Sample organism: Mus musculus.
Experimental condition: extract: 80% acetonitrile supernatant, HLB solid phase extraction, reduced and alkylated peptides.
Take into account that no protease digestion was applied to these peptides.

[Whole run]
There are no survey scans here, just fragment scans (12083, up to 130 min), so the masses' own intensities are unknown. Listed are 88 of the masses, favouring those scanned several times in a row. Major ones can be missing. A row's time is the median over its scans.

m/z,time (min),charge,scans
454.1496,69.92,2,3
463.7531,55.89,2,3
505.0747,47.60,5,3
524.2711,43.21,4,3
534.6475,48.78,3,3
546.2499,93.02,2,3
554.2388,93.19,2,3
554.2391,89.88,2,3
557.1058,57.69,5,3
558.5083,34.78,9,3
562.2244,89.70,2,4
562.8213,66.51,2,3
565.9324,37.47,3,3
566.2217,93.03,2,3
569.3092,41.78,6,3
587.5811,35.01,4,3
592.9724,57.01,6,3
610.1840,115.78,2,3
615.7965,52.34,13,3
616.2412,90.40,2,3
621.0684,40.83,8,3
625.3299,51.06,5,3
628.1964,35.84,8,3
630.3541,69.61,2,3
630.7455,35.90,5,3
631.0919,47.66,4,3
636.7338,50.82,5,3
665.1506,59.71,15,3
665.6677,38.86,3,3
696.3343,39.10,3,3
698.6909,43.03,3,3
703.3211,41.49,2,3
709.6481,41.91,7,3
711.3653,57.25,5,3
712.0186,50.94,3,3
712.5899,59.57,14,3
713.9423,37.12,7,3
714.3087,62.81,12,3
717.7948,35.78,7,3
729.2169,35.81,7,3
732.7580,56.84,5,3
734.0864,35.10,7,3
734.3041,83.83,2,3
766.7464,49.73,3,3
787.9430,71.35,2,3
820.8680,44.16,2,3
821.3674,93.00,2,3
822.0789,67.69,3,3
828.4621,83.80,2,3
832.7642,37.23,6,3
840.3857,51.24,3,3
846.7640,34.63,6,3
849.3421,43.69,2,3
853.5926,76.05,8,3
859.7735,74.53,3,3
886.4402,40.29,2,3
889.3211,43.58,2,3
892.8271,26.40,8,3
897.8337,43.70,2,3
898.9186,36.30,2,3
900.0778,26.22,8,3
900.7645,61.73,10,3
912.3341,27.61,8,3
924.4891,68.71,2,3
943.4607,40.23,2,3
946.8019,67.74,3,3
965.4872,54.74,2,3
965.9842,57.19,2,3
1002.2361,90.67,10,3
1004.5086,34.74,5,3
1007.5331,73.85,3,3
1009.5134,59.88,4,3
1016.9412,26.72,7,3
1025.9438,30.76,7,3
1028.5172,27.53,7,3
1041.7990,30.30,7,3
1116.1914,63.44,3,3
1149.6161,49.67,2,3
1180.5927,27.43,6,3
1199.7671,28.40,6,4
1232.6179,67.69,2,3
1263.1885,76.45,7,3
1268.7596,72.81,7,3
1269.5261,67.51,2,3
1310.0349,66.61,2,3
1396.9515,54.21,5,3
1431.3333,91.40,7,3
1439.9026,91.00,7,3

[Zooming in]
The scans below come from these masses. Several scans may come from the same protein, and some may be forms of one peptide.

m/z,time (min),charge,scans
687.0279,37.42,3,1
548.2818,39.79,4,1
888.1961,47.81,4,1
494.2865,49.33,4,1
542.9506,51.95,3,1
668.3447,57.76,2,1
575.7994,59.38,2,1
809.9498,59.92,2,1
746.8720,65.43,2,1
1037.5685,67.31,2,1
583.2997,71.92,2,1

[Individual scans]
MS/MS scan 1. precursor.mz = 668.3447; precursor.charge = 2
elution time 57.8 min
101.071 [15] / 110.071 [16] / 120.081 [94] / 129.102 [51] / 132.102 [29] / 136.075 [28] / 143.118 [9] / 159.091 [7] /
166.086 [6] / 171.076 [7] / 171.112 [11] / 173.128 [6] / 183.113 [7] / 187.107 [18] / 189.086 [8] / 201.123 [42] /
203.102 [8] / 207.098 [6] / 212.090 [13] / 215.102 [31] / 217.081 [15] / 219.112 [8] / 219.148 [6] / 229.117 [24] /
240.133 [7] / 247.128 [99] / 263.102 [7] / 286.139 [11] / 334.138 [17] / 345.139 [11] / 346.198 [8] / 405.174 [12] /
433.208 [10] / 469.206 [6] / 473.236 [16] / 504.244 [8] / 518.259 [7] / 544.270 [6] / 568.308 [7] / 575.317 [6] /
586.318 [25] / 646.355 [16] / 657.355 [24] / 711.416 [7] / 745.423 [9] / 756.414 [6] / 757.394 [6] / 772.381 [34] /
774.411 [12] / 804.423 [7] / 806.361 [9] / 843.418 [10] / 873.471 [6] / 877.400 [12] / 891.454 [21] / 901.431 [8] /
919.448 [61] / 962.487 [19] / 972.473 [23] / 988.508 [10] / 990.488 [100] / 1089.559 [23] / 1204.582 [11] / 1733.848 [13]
Fragment annotation: 132.102 -> y(1) +L; 247.128 -> y(2) +D; 346.198 -> y(3) +V; 217.081 -> b(2) +TD; 345.139 -> b(3) +Q; 473.236 -> b(4) +K; 586.318 -> b(5) +I; 657.355 -> b(6) +A; 772.381 -> b(7) +D; 919.448 -> b(8) +F; 990.488 -> b(9) +A; 1089.559 -> b(10) +V; 1204.582 -> b(11) +D; 229.117 -> y(2)-H2O; 568.308 -> b(5)-H2O; 901.431 -> b(8)-H2O; 972.473 -> b(9)-H2O; 189.086 -> a(2); 891.454 -> a(8); 962.487 -> a(9); 143.118 -> internal AV-CO; 171.112 -> internal AV; 187.107 -> internal VD-CO; 215.102 -> internal VD; 219.112 -> internal FA; 263.102 -> internal DF; 286.139 -> internal AVD; 334.138 -> internal ADF; 405.174 -> internal ADFA; 433.208 -> internal DFAV; 101.071 -> immonium Q; 120.081 -> immonium F
Interpretation: TDQKIADFAVDL
Confidence in the match: 0.99

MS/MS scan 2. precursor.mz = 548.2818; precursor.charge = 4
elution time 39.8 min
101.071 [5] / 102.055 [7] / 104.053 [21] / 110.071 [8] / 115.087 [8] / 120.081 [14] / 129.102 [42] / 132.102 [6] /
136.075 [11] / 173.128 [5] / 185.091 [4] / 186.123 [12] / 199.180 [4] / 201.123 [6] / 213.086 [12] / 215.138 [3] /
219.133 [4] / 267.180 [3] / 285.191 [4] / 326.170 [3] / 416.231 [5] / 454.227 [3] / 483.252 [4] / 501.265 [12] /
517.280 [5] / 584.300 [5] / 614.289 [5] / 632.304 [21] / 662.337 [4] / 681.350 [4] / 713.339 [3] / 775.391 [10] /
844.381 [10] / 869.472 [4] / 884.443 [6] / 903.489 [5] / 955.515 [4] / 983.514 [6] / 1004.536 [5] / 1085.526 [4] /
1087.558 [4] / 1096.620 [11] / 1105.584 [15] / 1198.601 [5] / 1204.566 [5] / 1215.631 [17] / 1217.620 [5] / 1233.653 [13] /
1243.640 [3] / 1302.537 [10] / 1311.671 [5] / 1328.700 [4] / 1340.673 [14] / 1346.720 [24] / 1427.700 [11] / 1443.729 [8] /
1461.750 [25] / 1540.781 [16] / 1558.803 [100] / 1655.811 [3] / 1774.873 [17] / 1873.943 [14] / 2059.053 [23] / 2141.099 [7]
Fragment annotation: 132.102 -> y(1) +L; 219.133 -> y(2) +S; 775.391 -> y(7); 903.489 -> y(8) +K; 1004.536 -> y(9) +T; 1105.584 -> y(10) +T; 1233.653 -> y(11) +Q; 1346.720 -> y(12) +I; 1461.750 -> y(13) +D; 1558.803 -> y(14) +P; 1774.873 -> y(16) +TD; 1873.943 -> y(17) +V; 501.265 -> y(18)(4+) +K; 416.231 -> b(4); 517.280 -> b(5) +T; 632.304 -> b(6) +D; 844.381 -> b(8) +PD; 1085.526 -> b(10) +IQ; 201.123 -> y(2)-H2O; 1087.558 -> y(10)-H2O; 1215.631 -> y(11)-H2O; 1328.700 -> y(12)-H2O; 1443.729 -> y(13)-H2O; 1540.781 -> y(14)-H2O; 1655.811 -> y(15)-H2O; 614.289 -> b(6)-H2O; 185.091 -> internal DP-CO; 186.123 -> internal GK; 213.086 -> internal DP; 285.191 -> internal GKV; 326.170 -> internal PDI; 454.227 -> internal PDIQ; 101.071 -> immonium Q; 104.053 -> immonium M
Interpretation: MGKVTDPDIQTTKGRDLDSL
Confidence in the match: 0.99

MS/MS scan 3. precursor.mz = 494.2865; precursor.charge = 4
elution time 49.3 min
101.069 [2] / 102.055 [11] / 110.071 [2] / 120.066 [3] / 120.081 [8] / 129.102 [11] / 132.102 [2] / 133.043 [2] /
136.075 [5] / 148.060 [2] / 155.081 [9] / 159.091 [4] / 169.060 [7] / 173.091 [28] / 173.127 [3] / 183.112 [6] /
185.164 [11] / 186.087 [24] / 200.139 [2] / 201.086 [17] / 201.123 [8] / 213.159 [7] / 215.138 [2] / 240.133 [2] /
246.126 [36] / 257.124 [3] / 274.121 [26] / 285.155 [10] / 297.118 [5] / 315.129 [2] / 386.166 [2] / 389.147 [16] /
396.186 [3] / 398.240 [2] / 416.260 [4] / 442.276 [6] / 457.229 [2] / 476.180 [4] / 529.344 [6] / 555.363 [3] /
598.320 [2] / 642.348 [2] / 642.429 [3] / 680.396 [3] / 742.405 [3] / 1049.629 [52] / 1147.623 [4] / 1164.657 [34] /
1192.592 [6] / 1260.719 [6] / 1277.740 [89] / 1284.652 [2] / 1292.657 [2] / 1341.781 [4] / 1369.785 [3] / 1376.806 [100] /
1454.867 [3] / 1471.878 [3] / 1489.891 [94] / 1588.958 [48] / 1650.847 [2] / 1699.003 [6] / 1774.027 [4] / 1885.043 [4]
Fragment annotation: 416.260 -> y(4); 529.344 -> y(5) +L; 642.429 -> y(6) +L; 1049.629 -> y(10); 1164.657 -> y(11) +D; 1277.740 -> y(12) +L; 1376.806 -> y(13) +V; 1489.891 -> y(14) +L; 1588.958 -> y(15) +V; 1774.027 -> y(17) +GQ; 201.086 -> b(2) +AE; 386.166 -> b(4) +GQ; 598.320 -> b(6) +VL; 1147.623 -> y(11)-NH3; 1260.719 -> y(12)-NH3; 680.396 -> y(13)-NH3(2+); 1471.878 -> y(14)-H2O; 1699.003 -> y(16)-H2O; 173.091 -> a(2); 185.164 -> internal VL-CO; 186.087 -> internal GQ; 213.159 -> internal VL; 285.155 -> internal GQV; 297.118 -> internal EGQ-H2O; 315.129 -> internal EGQ; 398.240 -> internal GQVL; 101.069 -> immonium Q; 102.055 -> immonium E; 110.071 -> immonium H
Interpretation: AEGQVLVLDGRGHLLGRLA
Confidence in the match: 0.99

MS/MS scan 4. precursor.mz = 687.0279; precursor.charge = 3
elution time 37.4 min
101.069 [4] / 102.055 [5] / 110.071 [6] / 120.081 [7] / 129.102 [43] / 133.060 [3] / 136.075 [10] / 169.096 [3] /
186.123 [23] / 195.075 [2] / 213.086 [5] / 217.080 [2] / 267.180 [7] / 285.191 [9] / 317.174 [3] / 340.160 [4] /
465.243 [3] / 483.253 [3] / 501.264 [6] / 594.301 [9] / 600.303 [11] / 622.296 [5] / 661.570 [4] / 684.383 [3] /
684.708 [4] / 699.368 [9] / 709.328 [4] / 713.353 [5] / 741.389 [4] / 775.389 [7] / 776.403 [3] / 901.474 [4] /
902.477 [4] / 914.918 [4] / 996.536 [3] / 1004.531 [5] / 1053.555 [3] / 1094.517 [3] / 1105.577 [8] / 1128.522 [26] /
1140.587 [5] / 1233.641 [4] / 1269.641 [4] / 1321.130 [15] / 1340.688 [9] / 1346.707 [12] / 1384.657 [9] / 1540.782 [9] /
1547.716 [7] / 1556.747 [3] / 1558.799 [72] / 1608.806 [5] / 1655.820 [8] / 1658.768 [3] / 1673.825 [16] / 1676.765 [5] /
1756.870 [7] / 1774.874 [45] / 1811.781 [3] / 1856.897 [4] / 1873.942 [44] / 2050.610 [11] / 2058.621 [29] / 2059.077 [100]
Relative to scan 2, the neutral mass is about 131.04 Da lighter. Shared peaks include scan 2's y(7), y(9), y(10), y(11), y(14), y(16) and y(17). Shifted by that mass: that scan's b(4) to 285.191 (b(3) here), b(6) to 501.264 (b(5) here).
Fragment annotation: 775.389 -> y(7); 1004.531 -> y(9) +TK; 1105.577 -> y(10) +T; 1233.641 -> y(11) +Q; 1558.799 -> y(14) +PDI; 1673.825 -> y(15) +D; 1774.874 -> y(16) +T; 1873.942 -> y(17) +V; 186.123 -> b(2) +GK; 285.191 -> b(3) +V; 501.264 -> b(5) +TD; 1540.782 -> y(14)-H2O; 1655.820 -> y(15)-H2O; 1756.870 -> y(16)-H2O; 169.096 -> b(2)-NH3; 267.180 -> b(3)-H2O; 483.253 -> b(5)-H2O; 213.086 -> internal DP; 217.080 -> internal TD; 101.069 -> immonium Q
Interpretation: GKVTDPDIQTTKGRDLDSL
Confidence in the match: 0.99

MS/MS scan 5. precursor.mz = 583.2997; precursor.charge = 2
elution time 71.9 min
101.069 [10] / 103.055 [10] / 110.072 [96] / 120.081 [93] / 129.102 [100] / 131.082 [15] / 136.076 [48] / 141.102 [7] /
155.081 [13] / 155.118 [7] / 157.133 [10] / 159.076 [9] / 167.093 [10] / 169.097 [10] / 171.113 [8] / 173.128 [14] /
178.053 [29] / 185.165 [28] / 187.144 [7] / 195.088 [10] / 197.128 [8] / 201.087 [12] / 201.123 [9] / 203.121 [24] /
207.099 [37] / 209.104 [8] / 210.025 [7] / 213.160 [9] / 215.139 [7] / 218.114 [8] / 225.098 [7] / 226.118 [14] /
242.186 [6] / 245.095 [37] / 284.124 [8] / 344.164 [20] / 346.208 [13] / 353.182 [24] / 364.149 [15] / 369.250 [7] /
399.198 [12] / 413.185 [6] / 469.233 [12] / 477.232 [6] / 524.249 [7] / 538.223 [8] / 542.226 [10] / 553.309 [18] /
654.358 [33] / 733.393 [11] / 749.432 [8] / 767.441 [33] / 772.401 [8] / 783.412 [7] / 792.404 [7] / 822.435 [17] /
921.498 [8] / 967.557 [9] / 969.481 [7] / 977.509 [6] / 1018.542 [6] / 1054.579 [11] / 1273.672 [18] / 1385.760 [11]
Fragment annotation: 218.114 -> y(2) +QA; 346.208 -> y(3) +K; 822.435 -> y(7); 921.498 -> y(8) +V; 245.095 -> b(2) +(ac)-AM; 344.164 -> b(3) +V; 201.087 -> y(2)-NH3; 413.185 -> b(4)-H2O; 542.226 -> b(5)-H2O; 364.149 -> internal SEF; 477.232 -> internal SEFL; 120.081 -> immonium F
Interpretation: (ac)-AMVSEFLKQA
Confidence in the match: 0.80

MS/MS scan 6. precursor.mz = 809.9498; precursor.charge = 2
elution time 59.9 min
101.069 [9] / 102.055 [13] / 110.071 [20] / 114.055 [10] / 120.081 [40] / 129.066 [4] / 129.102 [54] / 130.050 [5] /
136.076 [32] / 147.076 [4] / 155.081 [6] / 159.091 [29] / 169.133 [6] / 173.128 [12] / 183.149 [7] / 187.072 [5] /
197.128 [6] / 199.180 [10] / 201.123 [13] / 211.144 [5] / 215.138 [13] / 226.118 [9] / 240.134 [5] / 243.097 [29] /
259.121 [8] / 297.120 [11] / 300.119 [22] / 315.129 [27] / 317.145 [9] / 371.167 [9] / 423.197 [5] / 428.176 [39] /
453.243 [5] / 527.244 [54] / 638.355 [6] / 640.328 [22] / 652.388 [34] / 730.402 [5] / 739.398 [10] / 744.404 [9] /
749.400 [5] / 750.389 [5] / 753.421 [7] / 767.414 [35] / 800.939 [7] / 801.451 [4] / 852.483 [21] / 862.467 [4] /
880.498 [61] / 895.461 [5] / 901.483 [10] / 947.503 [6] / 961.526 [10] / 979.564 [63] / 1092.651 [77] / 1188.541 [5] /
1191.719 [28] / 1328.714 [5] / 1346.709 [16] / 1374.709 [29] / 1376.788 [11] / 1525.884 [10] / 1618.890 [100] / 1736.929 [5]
Fragment annotation: 652.388 -> y(6); 767.414 -> y(7) +D; 880.498 -> y(8) +L; 979.564 -> y(9) +V; 1092.651 -> y(10) +L; 1191.719 -> y(11) +V; 1376.788 -> y(13) +GQ; 753.421 -> y(14)(2+) +E; 114.055 -> b(1) +(ac)-A; 243.097 -> b(2) +E; 300.119 -> b(3) +G; 428.176 -> b(4) +Q; 527.244 -> b(5) +V; 640.328 -> b(6) +L; 739.398 -> b(7) +V; 852.483 -> b(8) +L; 1374.709 -> b(13); 744.404 -> b(14)(2+) +L; 749.400 -> y(7)-H2O; 750.389 -> y(7)-NH3; 1346.709 -> a(13); 800.939 -> p-H2O(2+); 1618.890 -> p; 187.072 -> internal EG; 297.120 -> internal EGQ-H2O; 315.129 -> internal EGQ; 102.055 -> immonium E; 110.071 -> immonium H
Interpretation: (ac)-AEGQVLVLDGRGHLL
Confidence in the match: 0.99

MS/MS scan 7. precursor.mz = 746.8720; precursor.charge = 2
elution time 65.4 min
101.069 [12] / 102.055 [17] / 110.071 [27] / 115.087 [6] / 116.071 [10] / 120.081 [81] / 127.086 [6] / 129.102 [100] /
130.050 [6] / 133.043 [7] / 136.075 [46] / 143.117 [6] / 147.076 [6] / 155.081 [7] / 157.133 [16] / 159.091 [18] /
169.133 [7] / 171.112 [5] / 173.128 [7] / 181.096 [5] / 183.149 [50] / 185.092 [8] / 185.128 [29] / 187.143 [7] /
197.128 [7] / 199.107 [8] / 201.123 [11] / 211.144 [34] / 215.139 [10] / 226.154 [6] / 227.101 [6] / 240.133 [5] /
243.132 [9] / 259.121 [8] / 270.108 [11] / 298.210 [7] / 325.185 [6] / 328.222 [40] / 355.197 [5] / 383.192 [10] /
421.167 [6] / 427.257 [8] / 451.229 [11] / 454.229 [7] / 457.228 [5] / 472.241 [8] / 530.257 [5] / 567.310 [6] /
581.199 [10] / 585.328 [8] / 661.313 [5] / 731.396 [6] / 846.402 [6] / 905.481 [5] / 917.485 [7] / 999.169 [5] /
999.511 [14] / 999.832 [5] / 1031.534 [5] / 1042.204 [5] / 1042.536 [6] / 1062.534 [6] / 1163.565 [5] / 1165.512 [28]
Fragment annotation: 328.222 -> y(3) +PIV; 185.128 -> b(2) +LA; 298.210 -> b(3) +I; 427.257 -> b(4) +E; 585.328 -> b(6) +SA; 846.402 -> b(8) +C(cam)T; 1165.512 -> b(11) +FGD; 567.310 -> b(6)-H2O; 157.133 -> a(2); 270.108 -> internal GDP; 383.192 -> internal GDPI; 102.055 -> immonium E; 120.081 -> immonium F; 133.043 -> immonium C(cam)
Interpretation: LAIESAC(cam)TFGDPIV
Confidence in the match: 0.90

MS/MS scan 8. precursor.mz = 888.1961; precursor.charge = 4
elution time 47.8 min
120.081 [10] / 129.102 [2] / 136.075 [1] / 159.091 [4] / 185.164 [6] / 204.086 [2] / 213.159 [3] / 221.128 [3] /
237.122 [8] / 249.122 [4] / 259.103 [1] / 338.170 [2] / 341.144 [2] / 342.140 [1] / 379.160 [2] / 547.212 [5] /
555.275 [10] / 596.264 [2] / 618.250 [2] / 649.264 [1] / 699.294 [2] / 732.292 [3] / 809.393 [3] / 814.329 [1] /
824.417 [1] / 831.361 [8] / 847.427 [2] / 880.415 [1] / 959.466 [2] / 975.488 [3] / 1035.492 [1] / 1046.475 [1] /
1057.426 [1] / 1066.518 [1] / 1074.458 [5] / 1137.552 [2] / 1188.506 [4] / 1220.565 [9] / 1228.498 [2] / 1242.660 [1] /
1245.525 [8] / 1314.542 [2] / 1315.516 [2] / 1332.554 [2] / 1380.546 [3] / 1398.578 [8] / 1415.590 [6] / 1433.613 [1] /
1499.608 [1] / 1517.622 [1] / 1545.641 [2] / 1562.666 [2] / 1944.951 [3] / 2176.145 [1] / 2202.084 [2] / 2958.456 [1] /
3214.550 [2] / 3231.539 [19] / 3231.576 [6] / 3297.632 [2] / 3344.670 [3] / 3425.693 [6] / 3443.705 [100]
Fragment annotation: nothing assigned
Interpretation: no reliable match

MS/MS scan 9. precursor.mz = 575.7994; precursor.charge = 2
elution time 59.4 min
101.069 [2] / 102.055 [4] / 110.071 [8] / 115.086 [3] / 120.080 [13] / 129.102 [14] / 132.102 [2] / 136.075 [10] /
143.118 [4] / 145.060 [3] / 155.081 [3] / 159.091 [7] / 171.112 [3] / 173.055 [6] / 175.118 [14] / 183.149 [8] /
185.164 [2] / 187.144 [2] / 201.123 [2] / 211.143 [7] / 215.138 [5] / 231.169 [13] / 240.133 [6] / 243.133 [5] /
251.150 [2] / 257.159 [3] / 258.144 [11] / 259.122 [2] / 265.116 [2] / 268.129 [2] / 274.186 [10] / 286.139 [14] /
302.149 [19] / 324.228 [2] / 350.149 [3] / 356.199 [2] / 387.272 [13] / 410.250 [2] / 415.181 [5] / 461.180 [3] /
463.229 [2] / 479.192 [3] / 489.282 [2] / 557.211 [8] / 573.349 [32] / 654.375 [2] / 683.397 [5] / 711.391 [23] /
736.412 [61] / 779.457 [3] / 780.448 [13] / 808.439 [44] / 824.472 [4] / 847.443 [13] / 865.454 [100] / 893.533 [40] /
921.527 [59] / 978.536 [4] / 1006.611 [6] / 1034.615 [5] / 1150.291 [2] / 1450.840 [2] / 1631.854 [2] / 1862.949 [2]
Fragment annotation: 175.118 -> y(1) +R; 274.186 -> y(2) +V; 387.272 -> y(3) +I; 573.349 -> y(4) +W; 736.412 -> y(5) +Y; 865.454 -> y(6) +E; 978.536 -> y(7) +I; 173.055 -> b(2) +DG; 286.139 -> b(3) +I; 415.181 -> b(4) +E; 257.159 -> y(2)-NH3; 847.443 -> y(6)-H2O; 268.129 -> b(3)-H2O; 145.060 -> a(2); 258.144 -> a(3); 143.118 -> internal GI-CO; 171.112 -> internal GI; 215.138 -> internal IE-CO; 243.133 -> internal IE; 350.149 -> internal YW; 461.180 -> internal EYW-H2O; 463.229 -> internal YWI; 479.192 -> internal EYW; 102.055 -> immonium E; 136.075 -> immonium Y; 159.091 -> immonium W
Interpretation: DGIEYWIVR
Confidence in the match: 0.99

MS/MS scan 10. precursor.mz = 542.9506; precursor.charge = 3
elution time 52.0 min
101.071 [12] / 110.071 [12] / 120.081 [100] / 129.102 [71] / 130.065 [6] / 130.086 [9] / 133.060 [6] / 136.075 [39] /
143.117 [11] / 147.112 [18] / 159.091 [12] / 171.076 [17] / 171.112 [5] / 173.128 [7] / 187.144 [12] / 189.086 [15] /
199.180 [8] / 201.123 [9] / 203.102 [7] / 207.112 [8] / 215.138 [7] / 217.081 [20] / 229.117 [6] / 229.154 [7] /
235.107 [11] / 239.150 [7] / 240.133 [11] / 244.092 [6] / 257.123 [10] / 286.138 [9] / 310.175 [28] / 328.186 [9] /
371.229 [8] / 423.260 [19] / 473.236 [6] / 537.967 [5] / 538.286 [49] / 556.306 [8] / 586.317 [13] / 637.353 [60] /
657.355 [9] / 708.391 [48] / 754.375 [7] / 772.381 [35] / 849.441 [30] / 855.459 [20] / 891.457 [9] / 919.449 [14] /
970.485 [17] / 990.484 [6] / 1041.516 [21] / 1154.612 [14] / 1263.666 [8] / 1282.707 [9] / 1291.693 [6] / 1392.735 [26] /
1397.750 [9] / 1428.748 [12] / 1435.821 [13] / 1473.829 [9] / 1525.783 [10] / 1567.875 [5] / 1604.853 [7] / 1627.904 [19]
Against scan 1, this peptide measures about 291.16 Da heavier. Shared peaks include that scan's b(2), b(4), b(5), b(6), b(7), b(8) and b(9). Moved by the same mass: that scan's y(1) to 423.260 (y(3) here), y(2) to 538.286 (y(4) here), y(3) to 637.353 (y(5) here).
Fragment annotation: 147.112 -> y(1) +K; 310.175 -> y(2) +Y; 423.260 -> y(3) +L; 538.286 -> y(4) +D; 637.353 -> y(5) +V; 708.391 -> y(6) +A; 855.459 -> y(7) +F; 970.485 -> y(8) +D; 1041.516 -> y(9) +A; 1154.612 -> y(10) +I; 1282.707 -> y(11) +K; 1525.783 -> y(13) +DQ; 217.081 -> b(2) +TD; 473.236 -> b(4) +QK; 586.317 -> b(5) +I; 657.355 -> b(6) +A; 772.381 -> b(7) +D; 919.449 -> b(8) +F; 990.484 -> b(9) +A; 129.102 -> y(1)-H2O; 130.086 -> y(1)-NH3; 1392.735 -> y(12)-H2O; 754.375 -> b(7)-H2O; 189.086 -> a(2); 891.457 -> a(8); 143.117 -> internal AV-CO; 171.112 -> internal AV; 201.123 -> internal DL-CO; 229.117 -> internal DL; 244.092 -> internal DQ; 286.138 -> internal AVD; 328.186 -> internal VDL; 101.071 -> immonium Q; 120.081 -> immonium F; 136.075 -> immonium Y
Interpretation: TDQKIADFAVDLYK
Confidence in the match: 0.99

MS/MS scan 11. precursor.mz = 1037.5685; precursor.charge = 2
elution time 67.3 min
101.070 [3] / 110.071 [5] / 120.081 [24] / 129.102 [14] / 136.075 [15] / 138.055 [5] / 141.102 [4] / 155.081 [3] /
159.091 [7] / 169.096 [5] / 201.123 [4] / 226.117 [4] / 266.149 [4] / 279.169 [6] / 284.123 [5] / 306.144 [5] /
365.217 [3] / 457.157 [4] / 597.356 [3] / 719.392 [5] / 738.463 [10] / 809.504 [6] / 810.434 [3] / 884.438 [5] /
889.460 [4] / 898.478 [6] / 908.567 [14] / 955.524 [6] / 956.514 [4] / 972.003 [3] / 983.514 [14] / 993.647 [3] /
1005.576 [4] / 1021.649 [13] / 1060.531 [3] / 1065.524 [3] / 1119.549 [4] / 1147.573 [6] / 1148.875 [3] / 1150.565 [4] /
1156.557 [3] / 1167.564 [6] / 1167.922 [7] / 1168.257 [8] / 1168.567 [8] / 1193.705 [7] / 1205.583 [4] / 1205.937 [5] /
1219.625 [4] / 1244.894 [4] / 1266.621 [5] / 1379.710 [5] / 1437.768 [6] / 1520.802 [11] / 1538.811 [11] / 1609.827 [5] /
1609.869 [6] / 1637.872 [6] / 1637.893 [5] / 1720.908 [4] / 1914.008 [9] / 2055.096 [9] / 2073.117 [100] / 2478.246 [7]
Fragment annotation: 279.169 -> y(2) +FL; 738.463 -> b(7); 809.504 -> b(8) +A; 908.567 -> b(9) +V; 1021.649 -> b(10) +I; 1193.705 -> b(12) +GD; 597.356 -> b(12)(2+); 1437.768 -> b(14) +ED; 719.392 -> b(14)(2+); 1538.811 -> b(15) +T; 1637.893 -> b(16) +V; 898.478 -> b(18)(2+) +TG; 972.003 -> b(19)(2+) +F; 1520.802 -> b(15)-H2O; 810.434 -> b(16)-H2O(2+); 1720.908 -> b(17)-H2O; 889.460 -> b(18)-H2O(2+); 306.144 -> internal TGF; 120.081 -> immonium F
Interpretation: (ac)-AGRGKLIAVIGDEDTVTGFL
Confidence in the match: 0.90

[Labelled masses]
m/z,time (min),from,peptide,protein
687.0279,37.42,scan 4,GKVTDPDIQTTKGRDLDSL,Serpini2
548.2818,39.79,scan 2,MGKVTDPDIQTTKGRDLDSL,Serpini2
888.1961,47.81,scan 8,not assigned,-
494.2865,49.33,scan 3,AEGQVLVLDGRGHLLGRLA,Rpl13a
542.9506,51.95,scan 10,TDQKIADFAVDLYK,Serpini2
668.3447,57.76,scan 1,TDQKIADFAVDL,Serpini2
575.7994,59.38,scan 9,DGIEYWIVR,Ctsz
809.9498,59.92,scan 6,(ac)-AEGQVLVLDGRGHLL,Rpl13a
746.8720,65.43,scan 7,LAIESAC(cam)TFGDPIV,Ctsz
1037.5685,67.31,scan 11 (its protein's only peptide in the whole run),(ac)-AGRGKLIAVIGDEDTVTGFL,Atp6v1f (rests on one peptide)
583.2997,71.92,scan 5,(ac)-AMVSEFLKQA (uncertain),"Anxa1, if the peptide is right"

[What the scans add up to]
- Scans 1, 2, 4 and 10: 4 peptides of Serpin I2 (Serpini2, Q9JK88). These scans cover residues 22-35 and 386-405 of its 405 residues.
- Scans 3 and 6: 2 peptides of Large ribosomal subunit protein uL13 (Rpl13a, P19253). These scans cover residues 2-20 of its 203 residues.
- Scans 7 and 9: 2 peptides of Cathepsin Z (Ctsz, Q9WUU7). These scans cover residues 255-263 and 293-306 of its 306 residues.